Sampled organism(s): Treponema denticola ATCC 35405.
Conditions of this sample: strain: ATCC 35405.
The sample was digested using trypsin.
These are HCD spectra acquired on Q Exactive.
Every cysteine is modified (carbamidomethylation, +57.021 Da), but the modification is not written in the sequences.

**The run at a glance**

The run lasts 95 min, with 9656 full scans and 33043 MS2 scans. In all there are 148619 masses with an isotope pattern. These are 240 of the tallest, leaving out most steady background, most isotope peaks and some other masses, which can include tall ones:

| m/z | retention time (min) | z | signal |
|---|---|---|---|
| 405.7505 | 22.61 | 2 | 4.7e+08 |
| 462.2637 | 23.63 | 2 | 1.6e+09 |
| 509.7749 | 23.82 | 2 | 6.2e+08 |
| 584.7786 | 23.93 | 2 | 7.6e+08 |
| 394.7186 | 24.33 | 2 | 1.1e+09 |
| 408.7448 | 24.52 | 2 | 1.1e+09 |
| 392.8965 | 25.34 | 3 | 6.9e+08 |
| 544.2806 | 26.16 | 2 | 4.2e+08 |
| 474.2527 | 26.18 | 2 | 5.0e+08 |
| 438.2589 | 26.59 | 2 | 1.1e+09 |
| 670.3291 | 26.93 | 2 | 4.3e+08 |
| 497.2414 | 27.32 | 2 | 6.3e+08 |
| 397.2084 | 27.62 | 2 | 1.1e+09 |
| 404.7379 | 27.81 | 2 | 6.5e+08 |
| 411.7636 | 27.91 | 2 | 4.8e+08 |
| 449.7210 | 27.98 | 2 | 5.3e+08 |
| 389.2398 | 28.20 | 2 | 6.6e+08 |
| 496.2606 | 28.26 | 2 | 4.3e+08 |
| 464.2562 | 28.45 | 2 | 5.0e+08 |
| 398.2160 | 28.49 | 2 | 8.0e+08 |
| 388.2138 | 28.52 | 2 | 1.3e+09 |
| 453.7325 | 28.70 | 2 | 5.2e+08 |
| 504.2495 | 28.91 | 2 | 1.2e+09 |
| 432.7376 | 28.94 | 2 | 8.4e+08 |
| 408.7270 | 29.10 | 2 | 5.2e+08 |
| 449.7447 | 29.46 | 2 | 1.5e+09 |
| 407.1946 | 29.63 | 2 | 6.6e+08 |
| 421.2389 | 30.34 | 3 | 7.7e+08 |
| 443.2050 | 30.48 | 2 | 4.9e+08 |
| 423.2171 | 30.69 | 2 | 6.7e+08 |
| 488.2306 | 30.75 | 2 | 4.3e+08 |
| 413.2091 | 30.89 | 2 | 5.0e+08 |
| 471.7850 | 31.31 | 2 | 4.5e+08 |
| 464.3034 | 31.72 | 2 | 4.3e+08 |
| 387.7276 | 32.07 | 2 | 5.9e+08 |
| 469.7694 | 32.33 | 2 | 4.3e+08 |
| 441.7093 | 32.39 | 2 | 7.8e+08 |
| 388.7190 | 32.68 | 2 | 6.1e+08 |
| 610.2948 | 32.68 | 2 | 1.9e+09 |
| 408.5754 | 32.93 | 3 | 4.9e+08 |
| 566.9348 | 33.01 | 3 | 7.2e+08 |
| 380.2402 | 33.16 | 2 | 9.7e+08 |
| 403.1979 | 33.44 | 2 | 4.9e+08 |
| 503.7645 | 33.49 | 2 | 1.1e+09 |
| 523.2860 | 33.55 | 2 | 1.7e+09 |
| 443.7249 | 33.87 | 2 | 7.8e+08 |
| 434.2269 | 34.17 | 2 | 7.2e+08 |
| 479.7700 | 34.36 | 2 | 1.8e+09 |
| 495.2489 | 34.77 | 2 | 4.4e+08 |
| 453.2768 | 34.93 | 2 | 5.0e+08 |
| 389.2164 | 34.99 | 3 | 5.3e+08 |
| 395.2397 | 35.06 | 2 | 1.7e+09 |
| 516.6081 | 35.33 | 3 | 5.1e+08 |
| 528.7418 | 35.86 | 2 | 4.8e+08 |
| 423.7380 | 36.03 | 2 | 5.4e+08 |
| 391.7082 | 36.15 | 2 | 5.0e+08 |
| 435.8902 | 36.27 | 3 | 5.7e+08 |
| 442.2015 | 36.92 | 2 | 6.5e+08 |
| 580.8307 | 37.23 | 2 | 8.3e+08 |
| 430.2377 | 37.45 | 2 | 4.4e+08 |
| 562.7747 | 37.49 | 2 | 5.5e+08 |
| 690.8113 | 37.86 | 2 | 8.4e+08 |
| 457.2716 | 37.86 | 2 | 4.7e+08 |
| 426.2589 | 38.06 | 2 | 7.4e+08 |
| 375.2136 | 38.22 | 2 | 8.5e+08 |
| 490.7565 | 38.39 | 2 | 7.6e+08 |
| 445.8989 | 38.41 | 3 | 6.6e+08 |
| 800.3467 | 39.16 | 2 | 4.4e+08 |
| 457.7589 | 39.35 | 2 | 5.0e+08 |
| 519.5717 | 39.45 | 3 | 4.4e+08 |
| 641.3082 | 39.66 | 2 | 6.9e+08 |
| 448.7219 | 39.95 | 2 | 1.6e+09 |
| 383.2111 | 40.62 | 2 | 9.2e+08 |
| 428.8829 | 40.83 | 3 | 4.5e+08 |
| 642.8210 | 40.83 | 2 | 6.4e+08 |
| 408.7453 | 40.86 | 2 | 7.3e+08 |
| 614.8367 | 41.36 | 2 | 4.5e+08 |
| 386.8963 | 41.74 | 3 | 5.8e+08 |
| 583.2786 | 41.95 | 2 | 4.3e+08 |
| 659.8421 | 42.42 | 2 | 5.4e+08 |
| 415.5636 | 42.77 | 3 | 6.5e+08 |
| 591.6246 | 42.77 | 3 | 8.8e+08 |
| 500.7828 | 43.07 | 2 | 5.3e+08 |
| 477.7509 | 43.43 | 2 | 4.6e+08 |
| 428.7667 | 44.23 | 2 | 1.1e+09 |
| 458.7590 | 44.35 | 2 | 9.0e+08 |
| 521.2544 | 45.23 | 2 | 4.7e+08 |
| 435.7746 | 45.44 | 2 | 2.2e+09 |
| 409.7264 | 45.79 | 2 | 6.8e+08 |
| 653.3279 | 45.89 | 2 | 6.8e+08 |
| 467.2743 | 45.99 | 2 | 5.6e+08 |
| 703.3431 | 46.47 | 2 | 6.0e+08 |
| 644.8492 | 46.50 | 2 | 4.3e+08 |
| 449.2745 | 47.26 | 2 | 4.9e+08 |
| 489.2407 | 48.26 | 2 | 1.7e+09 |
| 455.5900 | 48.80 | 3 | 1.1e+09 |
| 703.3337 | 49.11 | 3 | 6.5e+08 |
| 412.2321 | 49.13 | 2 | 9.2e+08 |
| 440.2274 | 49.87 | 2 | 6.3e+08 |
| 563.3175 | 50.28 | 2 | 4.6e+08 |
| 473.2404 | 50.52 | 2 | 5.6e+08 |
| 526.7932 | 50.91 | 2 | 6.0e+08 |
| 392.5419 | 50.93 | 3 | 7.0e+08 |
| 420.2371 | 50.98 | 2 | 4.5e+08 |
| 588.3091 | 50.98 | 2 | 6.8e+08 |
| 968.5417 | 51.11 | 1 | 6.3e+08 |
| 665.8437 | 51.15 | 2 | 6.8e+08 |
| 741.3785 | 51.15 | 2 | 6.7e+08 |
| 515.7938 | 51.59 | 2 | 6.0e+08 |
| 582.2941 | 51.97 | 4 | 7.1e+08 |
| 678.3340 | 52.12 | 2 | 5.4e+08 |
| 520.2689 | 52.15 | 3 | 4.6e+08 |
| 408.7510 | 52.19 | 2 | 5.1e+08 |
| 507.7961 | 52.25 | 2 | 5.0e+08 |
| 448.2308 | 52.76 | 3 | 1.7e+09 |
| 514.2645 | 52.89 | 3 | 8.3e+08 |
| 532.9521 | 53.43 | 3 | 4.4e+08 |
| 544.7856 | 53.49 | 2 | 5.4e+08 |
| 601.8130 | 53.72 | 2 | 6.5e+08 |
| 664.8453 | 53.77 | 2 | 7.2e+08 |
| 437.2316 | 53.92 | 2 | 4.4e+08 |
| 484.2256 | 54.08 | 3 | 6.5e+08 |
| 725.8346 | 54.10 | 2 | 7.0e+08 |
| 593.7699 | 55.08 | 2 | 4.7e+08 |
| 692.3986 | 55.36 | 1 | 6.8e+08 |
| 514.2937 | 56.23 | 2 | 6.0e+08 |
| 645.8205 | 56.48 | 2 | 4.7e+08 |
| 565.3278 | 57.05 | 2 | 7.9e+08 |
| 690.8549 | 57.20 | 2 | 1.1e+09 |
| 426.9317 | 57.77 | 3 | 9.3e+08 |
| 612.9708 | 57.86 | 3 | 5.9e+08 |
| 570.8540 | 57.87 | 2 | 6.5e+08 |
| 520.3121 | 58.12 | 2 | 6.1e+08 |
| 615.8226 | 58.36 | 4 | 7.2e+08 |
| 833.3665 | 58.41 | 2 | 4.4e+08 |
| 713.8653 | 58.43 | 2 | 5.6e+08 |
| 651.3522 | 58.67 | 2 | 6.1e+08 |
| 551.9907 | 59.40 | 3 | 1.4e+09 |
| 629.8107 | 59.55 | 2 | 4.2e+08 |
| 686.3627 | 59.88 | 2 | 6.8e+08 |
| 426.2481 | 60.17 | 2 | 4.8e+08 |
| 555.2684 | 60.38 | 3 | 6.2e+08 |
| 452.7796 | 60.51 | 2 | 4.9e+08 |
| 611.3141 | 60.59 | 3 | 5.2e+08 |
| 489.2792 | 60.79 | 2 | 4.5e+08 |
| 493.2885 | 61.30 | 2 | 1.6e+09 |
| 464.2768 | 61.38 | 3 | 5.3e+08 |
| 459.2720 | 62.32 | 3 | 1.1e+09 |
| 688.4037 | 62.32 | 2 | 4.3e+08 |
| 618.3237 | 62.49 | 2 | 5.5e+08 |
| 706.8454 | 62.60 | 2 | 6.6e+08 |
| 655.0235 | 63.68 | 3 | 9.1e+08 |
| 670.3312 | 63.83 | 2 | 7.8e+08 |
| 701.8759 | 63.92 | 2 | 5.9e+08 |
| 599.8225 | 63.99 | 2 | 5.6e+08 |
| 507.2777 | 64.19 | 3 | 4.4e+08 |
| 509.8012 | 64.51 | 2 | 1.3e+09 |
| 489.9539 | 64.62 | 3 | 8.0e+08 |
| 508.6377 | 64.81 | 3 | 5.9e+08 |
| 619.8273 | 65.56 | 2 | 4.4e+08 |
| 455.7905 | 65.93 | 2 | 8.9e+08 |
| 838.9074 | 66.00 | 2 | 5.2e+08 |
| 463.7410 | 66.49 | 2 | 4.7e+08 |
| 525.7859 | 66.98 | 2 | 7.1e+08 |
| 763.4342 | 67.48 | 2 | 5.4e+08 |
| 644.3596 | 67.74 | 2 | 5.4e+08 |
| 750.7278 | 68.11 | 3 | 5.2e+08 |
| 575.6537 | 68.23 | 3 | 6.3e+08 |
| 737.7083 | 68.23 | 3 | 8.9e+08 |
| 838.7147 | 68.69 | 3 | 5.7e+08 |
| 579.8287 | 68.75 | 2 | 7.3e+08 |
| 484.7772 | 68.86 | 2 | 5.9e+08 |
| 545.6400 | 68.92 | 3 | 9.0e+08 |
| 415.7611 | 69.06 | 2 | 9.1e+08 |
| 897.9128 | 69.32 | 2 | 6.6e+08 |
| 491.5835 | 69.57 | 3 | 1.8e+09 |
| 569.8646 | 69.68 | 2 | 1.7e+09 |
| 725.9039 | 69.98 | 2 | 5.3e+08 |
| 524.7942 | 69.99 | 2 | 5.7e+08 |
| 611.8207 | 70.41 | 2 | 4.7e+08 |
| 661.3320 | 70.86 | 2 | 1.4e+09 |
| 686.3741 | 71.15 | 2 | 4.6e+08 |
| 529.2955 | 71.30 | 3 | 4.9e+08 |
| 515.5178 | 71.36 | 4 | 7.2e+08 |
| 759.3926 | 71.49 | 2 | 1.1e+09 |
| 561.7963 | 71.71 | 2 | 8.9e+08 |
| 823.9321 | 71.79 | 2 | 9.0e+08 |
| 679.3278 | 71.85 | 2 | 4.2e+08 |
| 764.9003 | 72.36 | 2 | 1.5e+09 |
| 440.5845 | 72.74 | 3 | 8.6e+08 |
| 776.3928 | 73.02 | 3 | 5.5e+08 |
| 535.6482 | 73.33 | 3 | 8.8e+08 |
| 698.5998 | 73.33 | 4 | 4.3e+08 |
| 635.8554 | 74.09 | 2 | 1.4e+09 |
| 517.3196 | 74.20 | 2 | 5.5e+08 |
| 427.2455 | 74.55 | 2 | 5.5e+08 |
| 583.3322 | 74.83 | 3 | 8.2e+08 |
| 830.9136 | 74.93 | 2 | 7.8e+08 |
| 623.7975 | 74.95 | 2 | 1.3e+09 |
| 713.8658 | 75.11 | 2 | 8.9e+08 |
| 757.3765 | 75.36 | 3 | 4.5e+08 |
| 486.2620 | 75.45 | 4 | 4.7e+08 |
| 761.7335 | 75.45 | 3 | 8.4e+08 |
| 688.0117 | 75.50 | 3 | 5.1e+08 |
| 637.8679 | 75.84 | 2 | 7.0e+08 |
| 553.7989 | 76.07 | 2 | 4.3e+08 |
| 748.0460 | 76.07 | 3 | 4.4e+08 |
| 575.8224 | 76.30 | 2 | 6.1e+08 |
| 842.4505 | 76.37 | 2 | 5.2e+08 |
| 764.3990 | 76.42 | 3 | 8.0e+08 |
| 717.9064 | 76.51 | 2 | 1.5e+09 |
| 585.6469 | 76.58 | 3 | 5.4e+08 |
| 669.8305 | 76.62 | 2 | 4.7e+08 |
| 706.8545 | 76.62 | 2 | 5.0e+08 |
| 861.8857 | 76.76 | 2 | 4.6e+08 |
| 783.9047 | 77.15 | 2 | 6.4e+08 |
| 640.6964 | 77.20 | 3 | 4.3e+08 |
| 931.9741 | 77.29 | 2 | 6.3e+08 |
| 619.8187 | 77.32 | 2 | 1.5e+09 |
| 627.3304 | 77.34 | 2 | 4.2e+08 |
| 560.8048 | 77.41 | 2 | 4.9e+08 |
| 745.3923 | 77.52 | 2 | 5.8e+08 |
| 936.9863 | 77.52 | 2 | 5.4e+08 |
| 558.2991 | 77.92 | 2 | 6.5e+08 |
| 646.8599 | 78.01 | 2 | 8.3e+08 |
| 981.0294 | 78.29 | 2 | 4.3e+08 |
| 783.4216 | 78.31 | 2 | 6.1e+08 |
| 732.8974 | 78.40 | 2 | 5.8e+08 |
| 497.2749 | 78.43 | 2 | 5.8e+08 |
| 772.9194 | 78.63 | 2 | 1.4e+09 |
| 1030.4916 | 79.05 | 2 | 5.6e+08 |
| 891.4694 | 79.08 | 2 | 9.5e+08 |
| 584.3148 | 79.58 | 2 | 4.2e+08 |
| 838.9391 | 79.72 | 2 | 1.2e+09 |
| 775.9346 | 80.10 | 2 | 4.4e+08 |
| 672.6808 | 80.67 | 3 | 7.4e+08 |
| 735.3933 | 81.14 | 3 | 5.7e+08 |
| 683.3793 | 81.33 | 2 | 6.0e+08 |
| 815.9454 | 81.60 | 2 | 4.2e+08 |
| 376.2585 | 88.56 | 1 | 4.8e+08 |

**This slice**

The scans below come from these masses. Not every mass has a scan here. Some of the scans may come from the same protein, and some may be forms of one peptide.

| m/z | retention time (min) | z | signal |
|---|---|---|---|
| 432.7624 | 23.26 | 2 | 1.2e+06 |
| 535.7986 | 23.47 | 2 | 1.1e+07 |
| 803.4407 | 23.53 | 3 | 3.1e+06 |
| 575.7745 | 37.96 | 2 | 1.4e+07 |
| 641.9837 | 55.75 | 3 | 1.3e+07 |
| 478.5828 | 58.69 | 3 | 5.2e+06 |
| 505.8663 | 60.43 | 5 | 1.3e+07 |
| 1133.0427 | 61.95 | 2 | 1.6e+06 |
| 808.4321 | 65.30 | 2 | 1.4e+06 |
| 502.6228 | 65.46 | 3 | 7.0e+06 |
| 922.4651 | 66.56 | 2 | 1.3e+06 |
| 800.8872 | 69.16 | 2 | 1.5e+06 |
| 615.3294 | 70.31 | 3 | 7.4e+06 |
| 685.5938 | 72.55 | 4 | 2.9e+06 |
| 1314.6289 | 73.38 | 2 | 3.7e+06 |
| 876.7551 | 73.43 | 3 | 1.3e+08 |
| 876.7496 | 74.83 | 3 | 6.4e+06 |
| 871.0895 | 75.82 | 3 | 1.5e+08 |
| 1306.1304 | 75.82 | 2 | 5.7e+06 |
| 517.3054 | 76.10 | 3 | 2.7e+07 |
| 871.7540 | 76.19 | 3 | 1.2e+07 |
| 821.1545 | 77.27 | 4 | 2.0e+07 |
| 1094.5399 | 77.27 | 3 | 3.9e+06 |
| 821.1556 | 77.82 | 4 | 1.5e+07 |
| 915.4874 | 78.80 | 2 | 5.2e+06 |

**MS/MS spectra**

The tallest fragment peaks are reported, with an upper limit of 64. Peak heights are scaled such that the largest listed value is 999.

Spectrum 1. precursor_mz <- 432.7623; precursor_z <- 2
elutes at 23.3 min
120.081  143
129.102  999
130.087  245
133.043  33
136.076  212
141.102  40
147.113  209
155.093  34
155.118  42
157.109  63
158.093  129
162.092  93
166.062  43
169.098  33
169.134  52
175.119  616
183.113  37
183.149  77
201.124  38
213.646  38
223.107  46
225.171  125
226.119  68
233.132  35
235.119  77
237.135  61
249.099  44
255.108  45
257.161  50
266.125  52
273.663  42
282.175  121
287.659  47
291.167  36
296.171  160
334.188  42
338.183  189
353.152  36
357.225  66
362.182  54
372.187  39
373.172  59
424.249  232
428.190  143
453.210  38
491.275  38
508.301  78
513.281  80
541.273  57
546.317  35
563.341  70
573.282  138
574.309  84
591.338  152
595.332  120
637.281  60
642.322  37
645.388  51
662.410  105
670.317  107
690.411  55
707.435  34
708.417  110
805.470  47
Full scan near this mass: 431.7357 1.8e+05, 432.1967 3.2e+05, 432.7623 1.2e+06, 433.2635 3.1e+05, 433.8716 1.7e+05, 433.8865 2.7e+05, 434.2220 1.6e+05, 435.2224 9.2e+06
Rank 1: RLSPHVR
Match confidence: 0.99
From: Lipoyl synthase (lipA, P61199)
Ions assigned: y1 175.119 | prec-17^2 424.249 | b5^2 296.171 | b5 591.338 | y1-17 158.093 | y5 595.332 | y6 708.417 | a6 662.410 | b5-17 574.309 | y4 508.301 | a5 563.341 | b3 357.225 | y1-18 157.109 | b6 690.411 | y2-17 257.161 | b5-17^2 287.659 | internal-PHV 334.188 | y4-17 491.275

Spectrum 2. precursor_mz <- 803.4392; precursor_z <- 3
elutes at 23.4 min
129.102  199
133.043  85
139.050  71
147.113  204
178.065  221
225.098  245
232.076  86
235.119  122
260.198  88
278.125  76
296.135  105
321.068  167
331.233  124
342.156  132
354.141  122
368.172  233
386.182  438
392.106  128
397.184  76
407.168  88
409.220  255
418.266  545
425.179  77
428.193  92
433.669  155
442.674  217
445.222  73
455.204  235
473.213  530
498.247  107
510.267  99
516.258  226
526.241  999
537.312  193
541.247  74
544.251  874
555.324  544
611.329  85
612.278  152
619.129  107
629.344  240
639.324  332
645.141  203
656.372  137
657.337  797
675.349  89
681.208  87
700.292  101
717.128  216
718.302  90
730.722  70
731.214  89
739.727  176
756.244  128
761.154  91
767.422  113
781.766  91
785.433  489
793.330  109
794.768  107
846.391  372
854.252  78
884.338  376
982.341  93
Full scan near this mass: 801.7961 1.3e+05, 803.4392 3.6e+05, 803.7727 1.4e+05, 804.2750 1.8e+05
Rank 1: no peptide assigned

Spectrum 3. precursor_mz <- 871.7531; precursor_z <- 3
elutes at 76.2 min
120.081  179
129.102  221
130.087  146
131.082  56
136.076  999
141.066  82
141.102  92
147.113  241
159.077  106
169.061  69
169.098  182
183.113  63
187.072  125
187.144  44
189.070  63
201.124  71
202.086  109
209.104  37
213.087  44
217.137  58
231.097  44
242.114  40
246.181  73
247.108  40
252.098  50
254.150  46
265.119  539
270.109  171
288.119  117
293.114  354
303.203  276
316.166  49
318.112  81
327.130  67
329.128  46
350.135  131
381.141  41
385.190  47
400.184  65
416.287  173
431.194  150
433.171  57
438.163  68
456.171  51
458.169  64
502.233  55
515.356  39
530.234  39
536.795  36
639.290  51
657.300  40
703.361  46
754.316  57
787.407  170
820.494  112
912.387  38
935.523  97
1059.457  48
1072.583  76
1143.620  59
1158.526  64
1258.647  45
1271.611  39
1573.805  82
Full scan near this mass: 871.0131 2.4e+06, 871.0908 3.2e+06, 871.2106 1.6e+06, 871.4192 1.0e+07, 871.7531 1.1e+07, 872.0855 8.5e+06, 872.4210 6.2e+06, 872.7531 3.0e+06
Rank 1: YEGTEGMISAPAFDAHN(deam)GTFVIGVK picked at isotope +1
Match confidence: 0.90
From: Major outer sheath protein (TDE_0405, F7IWF6)
Ions assigned: Y immonium 136.076 | a2 265.119 | b2 293.114 | y3 303.203 | y1 147.113 | y1-18 129.102 | internal-AP 169.098 | F immonium 120.081 | y4 416.287 | internal-EGT-18 270.109 | y15^2 787.407 | internal-EGMI 431.194 | y1-17 130.087 | b3 350.135 | internal-EG 187.072 | internal-EGT 288.119 | y8 820.494 | internal-GT 159.077 | y9 935.523 | internal-AP-28 141.102 | y15 1573.805 | internal-GT-18 141.066 | internal-EGM 318.112 | y10 1072.583 | y2 246.181 | internal-IS 201.124 | internal-EG-18 169.061 | internal-IS-18 183.113 | internal-GM 189.070 | y11 1143.620 | b4-18 433.171 | internal-GT-28 131.082 | internal-PAFDA 502.233 | internal-PAFDAH 639.290 | internal-PAF 316.166 | y13^2 703.361 | y12 1258.647 | internal-TE-18 213.087 | internal-TE 231.097 | y5 515.356 | internal-AH 209.104 | y10^2 536.795

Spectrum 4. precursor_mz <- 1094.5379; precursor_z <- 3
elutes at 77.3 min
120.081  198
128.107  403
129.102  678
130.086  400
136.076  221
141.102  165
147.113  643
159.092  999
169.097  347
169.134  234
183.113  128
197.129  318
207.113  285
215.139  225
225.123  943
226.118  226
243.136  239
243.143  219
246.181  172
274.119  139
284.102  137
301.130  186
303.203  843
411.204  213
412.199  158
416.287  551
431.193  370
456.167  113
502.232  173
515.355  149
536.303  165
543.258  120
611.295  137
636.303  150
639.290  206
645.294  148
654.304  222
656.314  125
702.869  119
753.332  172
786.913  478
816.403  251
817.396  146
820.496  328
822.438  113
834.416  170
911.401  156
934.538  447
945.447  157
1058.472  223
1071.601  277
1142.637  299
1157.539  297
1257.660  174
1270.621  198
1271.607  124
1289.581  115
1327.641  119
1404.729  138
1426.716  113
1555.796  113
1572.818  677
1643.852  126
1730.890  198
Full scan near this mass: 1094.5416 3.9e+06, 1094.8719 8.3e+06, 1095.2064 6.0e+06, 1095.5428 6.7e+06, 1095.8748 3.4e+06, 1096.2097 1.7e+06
Rank 1: (ac)-LSWNKYEGTEGMISAPAFDAHNGTFVIGVK
Match confidence: 0.90
From: Major outer sheath protein (TDE_0405, F7IWF6)
Ions assigned: W immonium 159.092 | b2-18 225.123 | y3 303.203 | y1-18 129.102 | y15 1572.818 | y1 147.113 | y4 416.287 | y15^2 786.913 | y9 934.538 | a1 128.107 | y1-17 130.086 | internal-PAFD 431.193 | internal-AP 169.097 | y8 820.496 | y11 1142.637 | y10 1071.601 | b6-18 816.403 | b2 243.136 | a2 215.139 | b11^2 654.304 | Y immonium 136.076 | internal-NK 243.143 | b3-18 411.204 | internal-PAFDAH 639.290 | F immonium 120.081 | y17 1730.890 | internal-WN 301.130 | y12 1257.660 | b8-17^2 502.232 | y2 246.181 | b6 834.416 | y10^2 536.303 | internal-AP-28 141.102 | b7-18 945.447 | y5 515.355 | b11-18^2 645.294 | b6-17 817.396 | internal-SW 274.119 | y13 1404.729 | y16 1643.852 | b4 543.258 | y13^2 702.869 | b11-18 1289.581 | y16^2 822.438 | y15-17 1555.796

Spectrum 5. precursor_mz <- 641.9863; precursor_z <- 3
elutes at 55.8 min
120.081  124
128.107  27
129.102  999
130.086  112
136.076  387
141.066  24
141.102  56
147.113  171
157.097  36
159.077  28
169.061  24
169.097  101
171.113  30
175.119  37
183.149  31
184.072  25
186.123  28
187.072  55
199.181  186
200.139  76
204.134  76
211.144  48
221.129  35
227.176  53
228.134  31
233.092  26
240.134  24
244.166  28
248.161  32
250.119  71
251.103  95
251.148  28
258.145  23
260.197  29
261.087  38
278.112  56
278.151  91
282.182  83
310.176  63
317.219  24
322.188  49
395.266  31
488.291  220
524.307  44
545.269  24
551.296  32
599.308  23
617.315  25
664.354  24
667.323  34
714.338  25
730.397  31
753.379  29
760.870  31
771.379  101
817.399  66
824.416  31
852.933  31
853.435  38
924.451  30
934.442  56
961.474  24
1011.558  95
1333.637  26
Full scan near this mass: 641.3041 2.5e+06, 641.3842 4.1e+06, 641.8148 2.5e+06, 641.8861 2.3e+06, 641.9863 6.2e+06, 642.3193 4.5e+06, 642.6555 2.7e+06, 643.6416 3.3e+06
Rank 1: IINYSPTSSHADFSSLGK
Match confidence: 0.90
From: High-affinity branched chain amino acid ABC transporter, amino acid-binding protein (TDE_2361, Q73K61)
Ions assigned: y1-18 129.102 | Y immonium 136.076 | a2 199.181 | y1 147.113 | F immonium 120.081 | y1-17 130.086 | y2 204.134 | b2 227.176 | y13^2 667.323 | y8 824.416 | y7 753.379 | y2-18 186.123 | y13 1333.637 | internal-SLG-18 240.134 | y9 961.474 | y3 317.219 | internal-SLG 258.145

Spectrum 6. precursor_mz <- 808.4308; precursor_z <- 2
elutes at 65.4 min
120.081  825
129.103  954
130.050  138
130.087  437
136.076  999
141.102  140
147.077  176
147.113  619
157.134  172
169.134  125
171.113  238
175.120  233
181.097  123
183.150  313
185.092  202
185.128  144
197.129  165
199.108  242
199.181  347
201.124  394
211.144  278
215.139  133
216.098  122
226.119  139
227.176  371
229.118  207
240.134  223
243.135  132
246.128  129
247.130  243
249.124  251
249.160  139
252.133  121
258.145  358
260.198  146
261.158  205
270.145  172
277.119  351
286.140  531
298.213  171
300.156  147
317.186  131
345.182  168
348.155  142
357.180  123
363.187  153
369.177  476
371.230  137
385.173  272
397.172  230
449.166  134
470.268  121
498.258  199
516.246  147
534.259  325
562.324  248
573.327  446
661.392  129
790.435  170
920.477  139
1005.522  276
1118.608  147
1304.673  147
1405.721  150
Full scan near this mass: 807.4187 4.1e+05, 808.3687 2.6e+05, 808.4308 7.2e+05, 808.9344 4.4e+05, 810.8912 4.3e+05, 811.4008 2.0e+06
Rank 1: LPTGELSQEVSNTIK
Match confidence: 0.99
From: Lipoyl synthase (lipA, P61199)
Ions assigned: y1-18 129.103 | y1 147.113 | y1-17 130.087 | a2 183.150 | b2 211.144 | y9 1005.522 | internal-PTGE 385.173 | y5 562.324 | b5 498.258 | y7 790.435 | y13 1405.721 | internal-GEL 300.156 | y12 1304.673 | y10 1118.608 | y2 260.198 | y6 661.392 | internal-QEV 357.180

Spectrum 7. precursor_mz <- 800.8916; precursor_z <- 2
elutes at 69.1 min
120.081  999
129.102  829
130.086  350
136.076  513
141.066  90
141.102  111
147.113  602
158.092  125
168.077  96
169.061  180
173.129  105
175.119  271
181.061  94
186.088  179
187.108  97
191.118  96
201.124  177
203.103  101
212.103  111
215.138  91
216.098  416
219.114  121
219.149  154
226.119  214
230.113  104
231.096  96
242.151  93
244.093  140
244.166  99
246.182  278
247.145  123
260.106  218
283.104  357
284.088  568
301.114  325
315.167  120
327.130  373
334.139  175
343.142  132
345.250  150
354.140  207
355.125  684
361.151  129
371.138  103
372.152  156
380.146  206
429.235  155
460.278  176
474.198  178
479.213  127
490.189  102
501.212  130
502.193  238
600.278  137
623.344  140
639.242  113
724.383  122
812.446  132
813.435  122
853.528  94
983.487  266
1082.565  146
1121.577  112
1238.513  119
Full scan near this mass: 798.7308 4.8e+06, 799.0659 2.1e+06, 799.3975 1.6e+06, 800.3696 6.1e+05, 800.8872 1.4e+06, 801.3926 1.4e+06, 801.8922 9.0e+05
Rank 1: QGDAFVMQTYDVVK
Match confidence: 0.99
From: High-affinity branched chain amino acid ABC transporter, amino acid-binding protein (TDE_2361, Q73K61)
Ions assigned: F immonium 120.081 | y1-18 129.102 | b4-17 355.125 | y1 147.113 | b3-17 284.088 | Y immonium 136.076 | b3-18 283.104 | y1-17 130.086 | b3 301.114 | y2 246.182 | y8 983.487 | b5-17 502.193 | internal-MQ 260.106 | b4-18 354.140 | internal-TYD 380.146 | b2-17 169.061 | b2 186.088 | y4 460.278 | internal-DAF 334.139 | b4 372.152 | internal-FV-28 219.149 | y3 345.250 | y9 1082.565 | y5 623.344 | internal-GDA 244.093 | b6-18 600.278 | b5-18 501.212 | internal-TYDV 479.213 | a2 158.092 | internal-FV 247.145 | y6 724.383 | internal-AF 219.114 | b11-18 1238.513 | internal-QT-18 212.103 | internal-QT 230.113 | internal-AF-28 191.118 | b2-18 168.077

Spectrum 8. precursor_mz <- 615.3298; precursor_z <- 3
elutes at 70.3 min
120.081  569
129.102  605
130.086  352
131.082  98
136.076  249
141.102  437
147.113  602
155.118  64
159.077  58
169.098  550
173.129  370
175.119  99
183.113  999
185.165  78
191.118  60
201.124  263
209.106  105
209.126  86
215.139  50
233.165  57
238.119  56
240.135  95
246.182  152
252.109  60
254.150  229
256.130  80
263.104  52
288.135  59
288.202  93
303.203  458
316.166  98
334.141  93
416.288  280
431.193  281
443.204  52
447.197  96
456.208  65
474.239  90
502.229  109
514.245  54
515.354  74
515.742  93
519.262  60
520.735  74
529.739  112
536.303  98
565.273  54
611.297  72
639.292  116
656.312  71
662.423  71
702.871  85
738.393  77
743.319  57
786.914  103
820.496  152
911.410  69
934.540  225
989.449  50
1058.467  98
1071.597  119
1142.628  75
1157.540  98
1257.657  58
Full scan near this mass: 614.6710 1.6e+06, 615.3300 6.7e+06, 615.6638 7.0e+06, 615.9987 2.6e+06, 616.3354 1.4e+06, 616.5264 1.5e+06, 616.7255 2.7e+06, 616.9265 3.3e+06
Relative to scan 4, the neutral mass is about 1437.62 Da lighter. Shared peaks include scan 4's y8, y9, y10, y10^2, y11, y12, y13^2 and y15^2.
Rank 1: ISAPAFDAHNGTFVIGVK
Match confidence: 0.99
From: Major outer sheath protein (TDE_0405, F7IWF6)
Ions assigned: b2-18 183.113 | y1-18 129.102 | y1 147.113 | F immonium 120.081 | internal-AP 169.098 | y3 303.203 | internal-AP-28 141.102 | a2 173.129 | y1-17 130.086 | internal-PAFD 431.193 | y4 416.288 | b2 201.124 | b3-18 254.150 | y9 934.540 | y8 820.496 | y2 246.182 | y10 1071.597 | internal-PAFDAH 639.292 | internal-PAFDA 502.229 | internal-AH 209.106 | y15^2 786.914 | y10^2 536.303 | internal-SA-28 131.082 | internal-PAF 316.166 | internal-APA 240.135 | internal-AFD 334.141 | y13^2 702.871 | internal-SAP 256.130 | y14^2 738.393 | y11 1142.628 | y5 515.354 | y6 662.423 | b13-18^2 656.312 | internal-HN 252.109 | y12 1257.657 | internal-SA 159.077 | internal-SAP-18 238.119 | internal-FD 263.104

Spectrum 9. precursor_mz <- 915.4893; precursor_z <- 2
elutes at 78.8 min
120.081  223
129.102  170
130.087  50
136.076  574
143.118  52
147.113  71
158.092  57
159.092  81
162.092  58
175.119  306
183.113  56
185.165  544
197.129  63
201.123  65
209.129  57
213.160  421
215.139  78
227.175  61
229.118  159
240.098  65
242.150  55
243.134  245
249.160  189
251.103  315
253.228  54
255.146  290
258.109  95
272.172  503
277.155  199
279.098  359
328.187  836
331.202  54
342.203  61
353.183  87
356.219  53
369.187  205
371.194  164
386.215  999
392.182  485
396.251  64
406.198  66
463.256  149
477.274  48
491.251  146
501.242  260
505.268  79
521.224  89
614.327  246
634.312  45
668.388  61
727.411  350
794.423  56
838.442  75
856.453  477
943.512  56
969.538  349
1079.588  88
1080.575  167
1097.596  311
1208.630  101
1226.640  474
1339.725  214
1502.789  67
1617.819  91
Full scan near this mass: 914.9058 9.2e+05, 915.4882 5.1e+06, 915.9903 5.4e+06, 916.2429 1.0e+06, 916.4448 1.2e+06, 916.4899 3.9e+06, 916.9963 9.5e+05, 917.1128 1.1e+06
Rank 1: VLDYLEQIELLDNPR
Match confidence: 0.99
From: Addiction module toxin, RelE/StbE family (TDE_1978, Q73L87)
Ions assigned: y3 386.215 | b3 328.187 | Y immonium 136.076 | a2 185.165 | y2 272.172 | internal-LDY 392.182 | y7 856.453 | y10 1226.640 | b2 213.160 | internal-DY 279.098 | y6 727.411 | y8 969.538 | internal-DY-28 251.103 | y9 1097.596 | y1 175.119 | y2-17 255.146 | y4 501.242 | y5 614.327 | internal-LE 243.134 | y11 1339.725 | y3-17 369.187 | internal-YL 277.155 | internal-YL-28 249.160 | y9-17 1080.575 | internal-LEQ 371.194 | internal-LD 229.118 | a4 463.256 | b4 491.251 | y10-18 1208.630 | internal-EQ 258.109 | y13 1617.819 | internal-DYLE 521.224 | y9-18 1079.588 | internal-LEQ-18 353.183 | internal-LDYL 505.268 | internal-LE-28 215.139 | y7-18 838.442 | y12 1502.789 | internal-YLE 406.198 | internal-EQ-18 240.098 | internal-LD-28 201.123 | internal-LLD 342.203 | internal-LL 227.175 | y1-17 158.092 | internal-QI 242.150 | internal-IEL 356.219

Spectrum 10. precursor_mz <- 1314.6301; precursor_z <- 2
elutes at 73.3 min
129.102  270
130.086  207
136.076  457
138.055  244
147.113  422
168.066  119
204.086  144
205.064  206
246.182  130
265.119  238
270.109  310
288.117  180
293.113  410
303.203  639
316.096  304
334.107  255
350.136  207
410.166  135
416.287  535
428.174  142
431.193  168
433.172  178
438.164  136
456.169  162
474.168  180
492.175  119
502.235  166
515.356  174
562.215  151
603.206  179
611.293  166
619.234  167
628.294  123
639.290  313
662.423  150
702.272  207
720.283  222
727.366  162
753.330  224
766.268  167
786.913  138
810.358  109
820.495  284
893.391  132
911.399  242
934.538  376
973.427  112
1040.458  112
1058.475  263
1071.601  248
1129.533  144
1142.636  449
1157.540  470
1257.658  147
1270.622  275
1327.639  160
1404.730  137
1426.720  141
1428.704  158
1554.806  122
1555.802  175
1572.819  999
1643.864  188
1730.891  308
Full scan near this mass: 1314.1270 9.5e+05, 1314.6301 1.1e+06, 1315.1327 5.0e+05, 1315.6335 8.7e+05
Rank 1: YEGTEGM(ox)ISAPAFDAHNGTFVIGVK picked at isotope +1
Match confidence: 0.99
From: Major outer sheath protein (TDE_0405, F7IWF6)
Ions assigned: y15 1572.819 | y3 303.203 | y4 416.287 | Y immonium 136.076 | y11 1142.636 | y1 147.113 | b2 293.113 | y9 934.538 | internal-PAFDAH 639.290 | internal-EGT-18 270.109 | y17 1730.891 | internal-EGM(ox)-18 316.096 | y8 820.495 | y1-18 129.102 | internal-EGM(ox) 334.107 | y10 1071.601 | a2 265.119 | b7-64 720.283 | y1-17 130.086 | b3 350.136 | internal-GM(ox) 205.064 | y16 1643.864 | internal-EGT 288.117 | b4-18 433.172 | y15-17 1555.802 | y5 515.356 | internal-PAFD 431.193 | b6-18 619.234 | b7-18 766.268 | b5-18 562.215 | y6 662.423 | y12 1257.658 | y15^2 786.913 | y13 1404.730 | y2 246.182 | y15-18 1554.806

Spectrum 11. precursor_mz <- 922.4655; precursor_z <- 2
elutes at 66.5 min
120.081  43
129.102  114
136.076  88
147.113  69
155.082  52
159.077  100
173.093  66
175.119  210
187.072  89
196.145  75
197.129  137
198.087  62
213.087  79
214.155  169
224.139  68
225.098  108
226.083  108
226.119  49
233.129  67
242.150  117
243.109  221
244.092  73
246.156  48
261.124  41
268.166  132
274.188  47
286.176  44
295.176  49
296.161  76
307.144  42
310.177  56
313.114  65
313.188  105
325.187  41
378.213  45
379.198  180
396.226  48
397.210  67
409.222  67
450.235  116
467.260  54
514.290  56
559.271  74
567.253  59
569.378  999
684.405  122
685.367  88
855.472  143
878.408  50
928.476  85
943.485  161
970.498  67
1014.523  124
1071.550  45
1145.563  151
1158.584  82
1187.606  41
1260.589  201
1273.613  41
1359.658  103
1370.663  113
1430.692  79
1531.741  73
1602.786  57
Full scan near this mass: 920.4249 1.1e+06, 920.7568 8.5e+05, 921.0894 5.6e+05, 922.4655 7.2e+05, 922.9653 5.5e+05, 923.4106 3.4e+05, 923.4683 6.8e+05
Rank 1: QLATAVDMAGSDDPVVVR
Match confidence: 0.99
From: High-affinity branched chain amino acid ABC transporter, amino acid-binding protein (TDE_2361, Q73K61)
Ions assigned: y5 569.378 | y1 175.119 | y12 1260.589 | a2 214.155 | y9 943.485 | y11 1145.563 | internal-PV 197.129 | internal-LAT-18 268.166 | y10 1014.523 | y6 684.405 | b2 242.150 | b3 313.188 | y13 1359.658 | y14 1430.692 | internal-DP 213.087 | b3-17 296.161 | y15 1531.741 | b2-18 224.139 | b4-17 397.210 | internal-AT 173.093 | y16 1602.786 | b5-18 467.260 | internal-AT-18 155.082 | b3-18 295.176 | b4-18 396.226 | y2 274.188 | internal-LAT 286.176

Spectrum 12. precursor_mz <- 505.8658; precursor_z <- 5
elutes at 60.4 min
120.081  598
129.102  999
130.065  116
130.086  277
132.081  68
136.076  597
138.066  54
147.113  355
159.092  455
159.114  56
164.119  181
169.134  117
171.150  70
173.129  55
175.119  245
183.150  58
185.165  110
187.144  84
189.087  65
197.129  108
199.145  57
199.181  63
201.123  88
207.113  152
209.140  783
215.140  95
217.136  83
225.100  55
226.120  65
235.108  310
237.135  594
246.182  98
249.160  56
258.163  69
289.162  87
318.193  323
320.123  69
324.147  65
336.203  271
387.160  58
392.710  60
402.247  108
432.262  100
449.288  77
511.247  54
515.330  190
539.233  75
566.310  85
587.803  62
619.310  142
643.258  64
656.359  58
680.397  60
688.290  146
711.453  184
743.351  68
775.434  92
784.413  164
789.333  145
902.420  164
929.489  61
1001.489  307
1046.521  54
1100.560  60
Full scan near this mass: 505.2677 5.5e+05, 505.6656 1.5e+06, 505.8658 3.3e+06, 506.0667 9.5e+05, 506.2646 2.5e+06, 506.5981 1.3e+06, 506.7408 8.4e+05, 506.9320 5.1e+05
Rank 1: HVVLTSVDRDDIKDFGASHWVK picked at isotope +1
Match confidence: 0.99
From: Lipoyl synthase (lipA, P61199)
Ions assigned: y1-18 129.102 | a2 209.140 | F immonium 120.081 | b2 237.135 | W immonium 159.092 | y1 147.113 | b3-18 318.193 | y1-17 130.086 | b3 336.203 | y7 784.413 | b11^2 619.310 | internal-LT-18 197.129 | y3 432.262 | y2 246.182 | internal-LT 215.140 | internal-LT-28 187.144 | b4 449.288 | internal-VV-28 171.150 | internal-DFG 320.123 | internal-HW 324.147 | internal-TS 189.087 | y10^2 587.803 | y7^2 392.710 | internal-DRD 387.160 | y5 656.359 | internal-VV 199.145 | internal-SH 225.100

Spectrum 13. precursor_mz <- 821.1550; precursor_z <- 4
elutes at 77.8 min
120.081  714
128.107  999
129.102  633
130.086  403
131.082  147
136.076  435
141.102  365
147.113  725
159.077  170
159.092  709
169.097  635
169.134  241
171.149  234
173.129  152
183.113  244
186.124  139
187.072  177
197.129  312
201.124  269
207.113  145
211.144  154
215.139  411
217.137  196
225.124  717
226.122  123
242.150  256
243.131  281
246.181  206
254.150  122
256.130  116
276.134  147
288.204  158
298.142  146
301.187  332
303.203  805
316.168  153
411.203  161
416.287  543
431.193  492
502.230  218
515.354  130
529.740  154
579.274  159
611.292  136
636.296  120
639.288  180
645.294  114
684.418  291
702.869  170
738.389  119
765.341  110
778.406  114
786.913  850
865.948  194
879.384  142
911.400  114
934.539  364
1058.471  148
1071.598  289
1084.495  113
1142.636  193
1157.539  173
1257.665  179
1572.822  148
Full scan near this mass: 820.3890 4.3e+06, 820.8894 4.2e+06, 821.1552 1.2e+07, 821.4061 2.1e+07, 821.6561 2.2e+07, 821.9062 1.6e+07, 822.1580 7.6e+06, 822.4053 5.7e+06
Rank 1: (ac)-LSWNKYEGTEGMISAPAFDAHNGTFVIGVK
Match confidence: 0.40
Close rivals: something else [0.60]
From: Major outer sheath protein (TDE_0405, F7IWF6), if the peptide is right
Ions assigned: a1 128.107 | y15^2 786.913 | y3 303.203 | y1 147.113 | b2-18 225.124 | F immonium 120.081 | W immonium 159.092 | internal-AP 169.097 | y1-18 129.102 | y4 416.287 | internal-EGMI 431.193 | Y immonium 136.076 | a2 215.139 | y1-17 130.086 | internal-AP-28 141.102 | y9 934.539 | y10 1071.598 | b2 243.131 | internal-IS 201.124 | internal-IS-18 183.113 | b8-17^2 502.230 | y2 246.181 | y17^2 865.948 | y11 1142.636 | internal-PAFDAH 639.288 | y12 1257.665 | internal-EG 187.072 | internal-GT 159.077 | y13^2 702.869 | b3-18 411.203 | internal-PAF 316.168 | internal-IS-28 173.129 | y15 1572.822 | internal-GT-28 131.082 | y5 515.354 | y14^2 738.389 | internal-SAP 256.130 | y15-17^2 778.406 | b11-18^2 645.294

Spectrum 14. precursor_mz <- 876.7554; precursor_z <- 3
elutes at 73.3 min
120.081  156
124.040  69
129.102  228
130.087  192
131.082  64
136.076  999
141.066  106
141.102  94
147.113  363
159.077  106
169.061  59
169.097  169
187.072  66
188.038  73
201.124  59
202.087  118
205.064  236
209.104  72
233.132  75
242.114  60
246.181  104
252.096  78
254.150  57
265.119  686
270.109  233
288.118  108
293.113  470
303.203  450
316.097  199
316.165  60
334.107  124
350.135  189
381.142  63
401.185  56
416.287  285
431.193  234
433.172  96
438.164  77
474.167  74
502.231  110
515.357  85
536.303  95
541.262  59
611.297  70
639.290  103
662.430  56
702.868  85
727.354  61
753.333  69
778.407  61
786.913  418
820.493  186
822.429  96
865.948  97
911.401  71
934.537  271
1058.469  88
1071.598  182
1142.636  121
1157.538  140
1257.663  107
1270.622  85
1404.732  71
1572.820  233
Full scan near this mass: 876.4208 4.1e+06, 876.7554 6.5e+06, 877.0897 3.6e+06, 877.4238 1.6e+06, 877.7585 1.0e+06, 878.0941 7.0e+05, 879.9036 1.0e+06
Rank 1: YEGTEGM(ox)ISAPAFDAHNGTFVIGVK picked at isotope +1
Match confidence: 0.99
From: Major outer sheath protein (TDE_0405, F7IWF6)
Ions assigned: Y immonium 136.076 | a2 265.119 | b2 293.113 | y3 303.203 | y15^2 786.913 | y1 147.113 | y4 416.287 | y9 934.537 | internal-GM(ox) 205.064 | internal-PAFD 431.193 | y15 1572.820 | internal-EGT-18 270.109 | y1-18 129.102 | internal-EGM(ox)-18 316.097 | y1-17 130.087 | b3 350.135 | y8 820.493 | y10 1071.598 | internal-AP 169.097 | F immonium 120.081 | internal-EGM(ox) 334.107 | y11 1142.636 | internal-PAFDA 502.231 | internal-EGT 288.118 | y12 1257.663 | internal-GT-18 141.066 | internal-GT 159.077 | y2 246.181 | internal-PAFDAH 639.290 | y17^2 865.948 | b4-18 433.172 | y16^2 822.429 | y10^2 536.303 | internal-AP-28 141.102 | y5 515.357 | y13^2 702.868 | internal-AH 209.104 | y13 1404.732 | internal-EG 187.072 | internal-GT-28 131.082 | y15-17^2 778.407 | internal-PAF 316.165 | internal-IS 201.124 | internal-EG-18 169.061 | y6 662.430

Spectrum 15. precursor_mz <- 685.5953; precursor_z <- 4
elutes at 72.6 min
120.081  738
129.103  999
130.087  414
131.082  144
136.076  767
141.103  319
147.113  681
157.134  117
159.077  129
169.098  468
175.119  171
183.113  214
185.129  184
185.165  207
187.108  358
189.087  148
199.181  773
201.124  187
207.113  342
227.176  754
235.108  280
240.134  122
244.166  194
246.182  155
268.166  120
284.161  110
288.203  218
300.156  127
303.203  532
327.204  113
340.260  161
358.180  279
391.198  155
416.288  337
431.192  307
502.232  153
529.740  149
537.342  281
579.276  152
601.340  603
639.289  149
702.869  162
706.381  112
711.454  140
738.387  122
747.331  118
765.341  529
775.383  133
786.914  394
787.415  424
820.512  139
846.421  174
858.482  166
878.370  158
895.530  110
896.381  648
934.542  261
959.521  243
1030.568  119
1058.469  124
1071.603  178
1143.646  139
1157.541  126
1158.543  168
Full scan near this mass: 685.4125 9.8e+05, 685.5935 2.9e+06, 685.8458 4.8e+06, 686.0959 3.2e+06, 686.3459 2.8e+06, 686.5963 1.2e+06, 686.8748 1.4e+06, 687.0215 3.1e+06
Against scan 8, the neutral mass is about 895.38 Da heavier. Recurring here: that scan's y2, y3, y4, y9, y10, y13^2, y14^2 and y15^2.
Rank 1: KYEGTEGMISAPAFDAHNGTFVIGVK
Match confidence: 0.90
From: Major outer sheath protein (TDE_0405, F7IWF6)
Ions assigned: y1-18 129.103 | Y immonium 136.076 | F immonium 120.081 | y1 147.113 | b8 896.381 | y3 303.203 | b7 765.341 | y15^2 isotope 787.415 | y1-17 130.087 | y15^2 786.914 | y4 416.288 | internal-PAFD 431.192 | y9 934.542 | y10 1071.603 | y13^2 702.869 | b8-18 878.370 | y2 246.182 | internal-PAFDA 502.232 | b5 579.276 | internal-PAFDAH 639.289 | internal-APA 240.134 | y14^2 738.387 | b7-18 747.331

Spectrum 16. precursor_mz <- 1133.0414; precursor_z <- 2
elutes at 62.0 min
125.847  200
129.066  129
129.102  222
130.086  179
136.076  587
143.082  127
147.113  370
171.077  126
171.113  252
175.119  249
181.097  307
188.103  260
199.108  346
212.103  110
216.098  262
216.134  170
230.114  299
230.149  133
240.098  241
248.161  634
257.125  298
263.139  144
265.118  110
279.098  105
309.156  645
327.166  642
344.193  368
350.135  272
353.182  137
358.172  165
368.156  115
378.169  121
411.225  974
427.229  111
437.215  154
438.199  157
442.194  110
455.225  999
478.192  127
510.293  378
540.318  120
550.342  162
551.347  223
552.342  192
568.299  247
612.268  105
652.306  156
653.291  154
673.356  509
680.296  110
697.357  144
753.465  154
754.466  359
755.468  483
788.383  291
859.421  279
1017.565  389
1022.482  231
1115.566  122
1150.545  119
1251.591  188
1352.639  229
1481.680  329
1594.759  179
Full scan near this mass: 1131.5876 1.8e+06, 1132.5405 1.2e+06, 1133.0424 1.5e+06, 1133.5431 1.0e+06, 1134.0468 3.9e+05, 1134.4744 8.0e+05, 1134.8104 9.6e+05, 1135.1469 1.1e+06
Rank 1: NTPTQQIETTQYADYVYTK picked at isotope +1
Match confidence: 0.99
From: High-affinity branched chain amino acid ABC transporter, amino acid-binding protein (TDE_2361, Q73K61)
Ions assigned: internal-PTQQ 455.225 | y3 411.225 | internal-PTQ-18 309.156 | internal-PTQ 327.166 | y2 248.161 | Y immonium 136.076 | y5 673.356 | y4 510.293 | y1 147.113 | y12 1481.680 | y6 788.383 | y7 859.421 | internal-YAD 350.135 | b2 216.098 | a2 188.103 | y8 1022.482 | y11 1352.639 | y1-18 129.102 | y10 1251.591 | y1-17 130.086 | y13 1594.759 | internal-TQQ 358.172 | b6-18 652.306 | b6-17 653.291 | internal-PTQQIE 697.357 | y2-18 230.149 | internal-QYAD 478.192 | internal-DYV 378.169 | y9 1150.545

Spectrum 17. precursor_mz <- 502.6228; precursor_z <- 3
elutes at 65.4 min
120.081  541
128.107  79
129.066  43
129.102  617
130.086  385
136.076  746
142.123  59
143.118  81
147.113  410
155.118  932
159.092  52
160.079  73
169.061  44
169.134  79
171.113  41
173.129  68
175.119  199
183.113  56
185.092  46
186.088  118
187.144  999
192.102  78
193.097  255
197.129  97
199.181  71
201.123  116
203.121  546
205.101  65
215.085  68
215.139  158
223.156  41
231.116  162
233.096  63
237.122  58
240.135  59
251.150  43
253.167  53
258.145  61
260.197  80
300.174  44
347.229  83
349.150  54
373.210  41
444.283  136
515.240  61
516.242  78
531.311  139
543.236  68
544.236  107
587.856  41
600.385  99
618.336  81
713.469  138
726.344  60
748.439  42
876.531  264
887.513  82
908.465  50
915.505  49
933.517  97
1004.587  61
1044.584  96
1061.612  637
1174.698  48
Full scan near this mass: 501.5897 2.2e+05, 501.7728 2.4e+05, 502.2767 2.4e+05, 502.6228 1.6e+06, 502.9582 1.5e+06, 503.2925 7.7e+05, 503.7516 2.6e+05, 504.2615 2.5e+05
Rank 1: VMTIGQYLRPSIK
Match confidence: 0.99
From: Lipoyl synthase (lipA, P61199)
Ions assigned: Y immonium 136.076 | y9 1061.612 | y1-18 129.102 | a2 203.121 | y1 147.113 | y1-17 130.086 | y7 876.531 | b2 231.116 | y9^2 531.311 | y6 713.469 | y4 444.283 | y5 600.385 | y3 347.229 | y2 260.197 | y8 1004.587 | internal-GQY 349.150 | y10 1174.698 | y10^2 587.856

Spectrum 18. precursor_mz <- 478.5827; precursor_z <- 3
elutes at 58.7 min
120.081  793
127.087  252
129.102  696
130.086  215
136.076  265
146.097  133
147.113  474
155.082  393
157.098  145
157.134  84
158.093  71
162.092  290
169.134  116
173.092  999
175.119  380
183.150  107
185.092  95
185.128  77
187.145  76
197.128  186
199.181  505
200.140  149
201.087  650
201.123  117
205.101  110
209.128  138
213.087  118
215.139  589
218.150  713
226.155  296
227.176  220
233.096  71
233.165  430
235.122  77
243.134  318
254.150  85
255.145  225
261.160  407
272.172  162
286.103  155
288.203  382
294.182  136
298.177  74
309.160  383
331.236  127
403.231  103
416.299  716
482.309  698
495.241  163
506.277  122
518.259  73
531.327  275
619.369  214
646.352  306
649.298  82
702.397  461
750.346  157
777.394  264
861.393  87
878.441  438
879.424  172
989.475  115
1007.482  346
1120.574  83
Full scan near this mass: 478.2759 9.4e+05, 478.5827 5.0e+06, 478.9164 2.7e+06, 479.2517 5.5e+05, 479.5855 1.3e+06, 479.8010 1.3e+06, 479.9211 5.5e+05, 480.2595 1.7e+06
Rank 1: AEILETMDDLRK
Match confidence: 0.99
From: Lipoyl synthase (lipA, P61199)
Ions assigned: a2 173.092 | y3 416.299 | y1-18 129.102 | b2 201.087 | y1 147.113 | y7 878.441 | y8 1007.482 | y5 646.352 | y4 531.327 | y6 777.394 | y1-17 130.086 | y8-18^2 495.241 | y3-17^2 200.140 | y8-18 989.475 | y9 1120.574

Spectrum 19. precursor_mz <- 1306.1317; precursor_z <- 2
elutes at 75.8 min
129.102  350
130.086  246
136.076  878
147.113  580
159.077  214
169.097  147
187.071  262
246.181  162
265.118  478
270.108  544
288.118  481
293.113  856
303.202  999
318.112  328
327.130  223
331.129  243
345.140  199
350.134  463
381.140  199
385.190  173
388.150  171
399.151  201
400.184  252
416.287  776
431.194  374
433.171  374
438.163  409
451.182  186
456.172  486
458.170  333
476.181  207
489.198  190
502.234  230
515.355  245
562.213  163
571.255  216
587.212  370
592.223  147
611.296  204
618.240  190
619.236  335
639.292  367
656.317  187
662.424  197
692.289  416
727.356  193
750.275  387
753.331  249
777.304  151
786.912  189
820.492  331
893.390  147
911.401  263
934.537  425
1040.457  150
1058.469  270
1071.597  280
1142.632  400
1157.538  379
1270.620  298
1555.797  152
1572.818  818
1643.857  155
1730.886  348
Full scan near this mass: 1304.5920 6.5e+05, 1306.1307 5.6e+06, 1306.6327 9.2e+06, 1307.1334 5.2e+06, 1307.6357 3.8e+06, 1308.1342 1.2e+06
Against scan 15, this peptide measures about 128.10 Da lighter. Shared peaks include scan 15's y1, y2, y3, y4, y9, y10 and y15^2. Moved by the same mass: scan 15's b5 to 451.182 (b4 here).
Rank 1: YEGTEGMISAPAFDAHNGTFVIGVK
Match confidence: 0.99
From: Major outer sheath protein (TDE_0405, F7IWF6)
Ions assigned: y3 303.202 | Y immonium 136.076 | b2 293.113 | y15 1572.818 | y4 416.287 | y1 147.113 | internal-EGT-18 270.108 | internal-EGT 288.118 | a2 265.118 | b3 350.134 | y9 934.537 | y11 1142.632 | b7-18 750.275 | internal-EGMI 431.194 | b4-18 433.171 | internal-PAFDAH 639.292 | y1-18 129.102 | y17 1730.886 | b6-18 619.236 | y8 820.492 | internal-EGM 318.112 | y10 1071.597 | internal-EG 187.071 | y1-17 130.086 | y5 515.355 | internal-GT 159.077 | internal-GTEG 345.140 | y6 662.424 | y15^2 786.912 | b4 451.182 | b5-18 562.213 | y2 246.181 | y16 1643.857 | y15-17 1555.797 | internal-AP 169.097

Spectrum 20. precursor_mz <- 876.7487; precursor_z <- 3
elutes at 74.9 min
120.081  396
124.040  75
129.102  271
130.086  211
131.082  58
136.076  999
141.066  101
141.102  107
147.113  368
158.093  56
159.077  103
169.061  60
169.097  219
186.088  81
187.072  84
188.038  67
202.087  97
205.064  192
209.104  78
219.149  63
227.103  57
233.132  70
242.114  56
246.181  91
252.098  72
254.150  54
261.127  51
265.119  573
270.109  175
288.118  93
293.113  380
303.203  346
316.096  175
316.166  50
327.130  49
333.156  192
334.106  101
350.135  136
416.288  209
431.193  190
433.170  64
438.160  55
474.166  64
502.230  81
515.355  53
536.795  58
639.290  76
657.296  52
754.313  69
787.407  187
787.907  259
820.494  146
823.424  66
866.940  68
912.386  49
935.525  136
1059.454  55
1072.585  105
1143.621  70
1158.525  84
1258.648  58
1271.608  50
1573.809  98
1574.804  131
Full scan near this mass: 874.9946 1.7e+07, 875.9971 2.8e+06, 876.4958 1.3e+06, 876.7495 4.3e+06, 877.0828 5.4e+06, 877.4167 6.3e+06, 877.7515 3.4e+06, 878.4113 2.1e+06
Relative to scan 19, this peptide measures about 16.98 Da heavier. The peaks in common include scan 19's b2, b3, y1, y2, y3, y4, y5 and y8.
Rank 1: YEGTEGM(ox)ISAPAFDAHN(deam)GTFVIGVK
Match confidence: 0.99
From: Major outer sheath protein (TDE_0405, F7IWF6)
Ions assigned: Y immonium 136.076 | a2 265.119 | F immonium 120.081 | b2 293.113 | y1 147.113 | y3 303.203 | y1-18 129.102 | y15^2 isotope 787.907 | internal-AP 169.097 | y1-17 130.086 | y4 416.288 | internal-GM(ox) 205.064 | internal-PAFD 431.193 | y15^2 787.407 | internal-EGM(ox)-18 316.096 | internal-EGT-18 270.109 | y8 820.494 | b3 350.135 | y9 935.525 | y15 isotope 1574.804 | internal-AP-28 141.102 | y10 1072.585 | internal-GT 159.077 | internal-EGM(ox) 334.106 | internal-GT-18 141.066 | y15 1573.809 | internal-EGT 288.118 | y2 246.181 | internal-EG 187.072 | internal-PAFDA 502.230 | internal-AH 209.104 | internal-PAFDAH 639.290 | internal-M(ox)I-28 233.132 | y11 1143.621 | b4-18 433.170 | internal-EG-18 169.061 | internal-GT-28 131.082 | y12 1258.648 | y10^2 536.795 | y5 515.355 | internal-M(ox)I 261.127 | internal-PAF 316.166

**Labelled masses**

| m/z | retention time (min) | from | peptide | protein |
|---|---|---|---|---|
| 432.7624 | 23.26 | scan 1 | RLSPHVR | lipA |
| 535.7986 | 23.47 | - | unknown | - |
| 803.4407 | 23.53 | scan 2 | unknown | - |
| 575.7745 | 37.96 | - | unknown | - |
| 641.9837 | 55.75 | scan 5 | IINYSPTSSHADFSSLGK | High-affinity branched chain amino acid ABC transporter, amino acid-binding protein (Q73K61) |
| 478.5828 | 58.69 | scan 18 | AEILETMDDLRK | lipA |
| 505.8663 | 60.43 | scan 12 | HVVLTSVDRDDIKDFGASHWVK picked at isotope +1 | lipA |
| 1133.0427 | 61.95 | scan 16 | NTPTQQIETTQYADYVYTK picked at isotope +1 | High-affinity branched chain amino acid ABC transporter, amino acid-binding protein (Q73K61) |
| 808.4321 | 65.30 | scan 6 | LPTGELSQEVSNTIK | lipA |
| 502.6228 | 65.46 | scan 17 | VMTIGQYLRPSIK | lipA |
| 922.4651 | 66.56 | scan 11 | QLATAVDMAGSDDPVVVR | High-affinity branched chain amino acid ABC transporter, amino acid-binding protein (Q73K61) |
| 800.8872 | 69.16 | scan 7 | QGDAFVMQTYDVVK | High-affinity branched chain amino acid ABC transporter, amino acid-binding protein (Q73K61) |
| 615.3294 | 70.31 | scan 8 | ISAPAFDAHNGTFVIGVK | Major outer sheath protein (F7IWF6) |
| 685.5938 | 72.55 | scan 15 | KYEGTEGMISAPAFDAHNGTFVIGVK | Major outer sheath protein (F7IWF6) |
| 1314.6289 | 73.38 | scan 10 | YEGTEGM(ox)ISAPAFDAHNGTFVIGVK picked at isotope +1 | Major outer sheath protein (F7IWF6) |
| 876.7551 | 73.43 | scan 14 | YEGTEGM(ox)ISAPAFDAHNGTFVIGVK picked at isotope +1 | Major outer sheath protein (F7IWF6) |
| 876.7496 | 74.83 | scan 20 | YEGTEGM(ox)ISAPAFDAHN(deam)GTFVIGVK | Major outer sheath protein (F7IWF6) |
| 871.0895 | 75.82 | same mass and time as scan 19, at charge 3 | YEGTEGMISAPAFDAHNGTFVIGVK | Major outer sheath protein (F7IWF6) |
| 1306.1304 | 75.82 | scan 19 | YEGTEGMISAPAFDAHNGTFVIGVK | Major outer sheath protein (F7IWF6) |
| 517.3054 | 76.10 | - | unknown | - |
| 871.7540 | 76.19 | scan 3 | YEGTEGMISAPAFDAHN(deam)GTFVIGVK picked at isotope +1 | Major outer sheath protein (F7IWF6) |
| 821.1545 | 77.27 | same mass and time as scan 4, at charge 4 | (ac)-LSWNKYEGTEGMISAPAFDAHNGTFVIGVK | Major outer sheath protein (F7IWF6) |
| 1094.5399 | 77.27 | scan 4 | (ac)-LSWNKYEGTEGMISAPAFDAHNGTFVIGVK | Major outer sheath protein (F7IWF6) |
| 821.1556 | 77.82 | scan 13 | (ac)-LSWNKYEGTEGMISAPAFDAHNGTFVIGVK (only a guess) | Major outer sheath protein (F7IWF6), if the peptide is right |
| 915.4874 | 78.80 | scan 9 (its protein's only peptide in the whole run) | VLDYLEQIELLDNPR | Addiction module toxin, RelE/StbE family (Q73L87) (rests on one peptide) |

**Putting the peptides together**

- Scans 1, 6, 12, 17 and 18: 5 peptides of Lipoyl synthase (lipA, P61199). These scans cover residues 22-36, 106-127, 175-181, 216-227 and 232-244 of its 290 residues.
- Scans 3, 4, 8, 10, 14, 15, 19 and 20: 4 peptides of Major outer sheath protein (TDE_0405, F7IWF6). These scans cover residues 511-540 of its 543 residues. Scan 13 may belong here too.
- Scans 5, 7, 11 and 16: 4 peptides of High-affinity branched chain amino acid ABC transporter, amino acid-binding protein (TDE_2361, Q73K61). These scans cover residues 132-149, 154-172 and 311-342 of its 385 residues.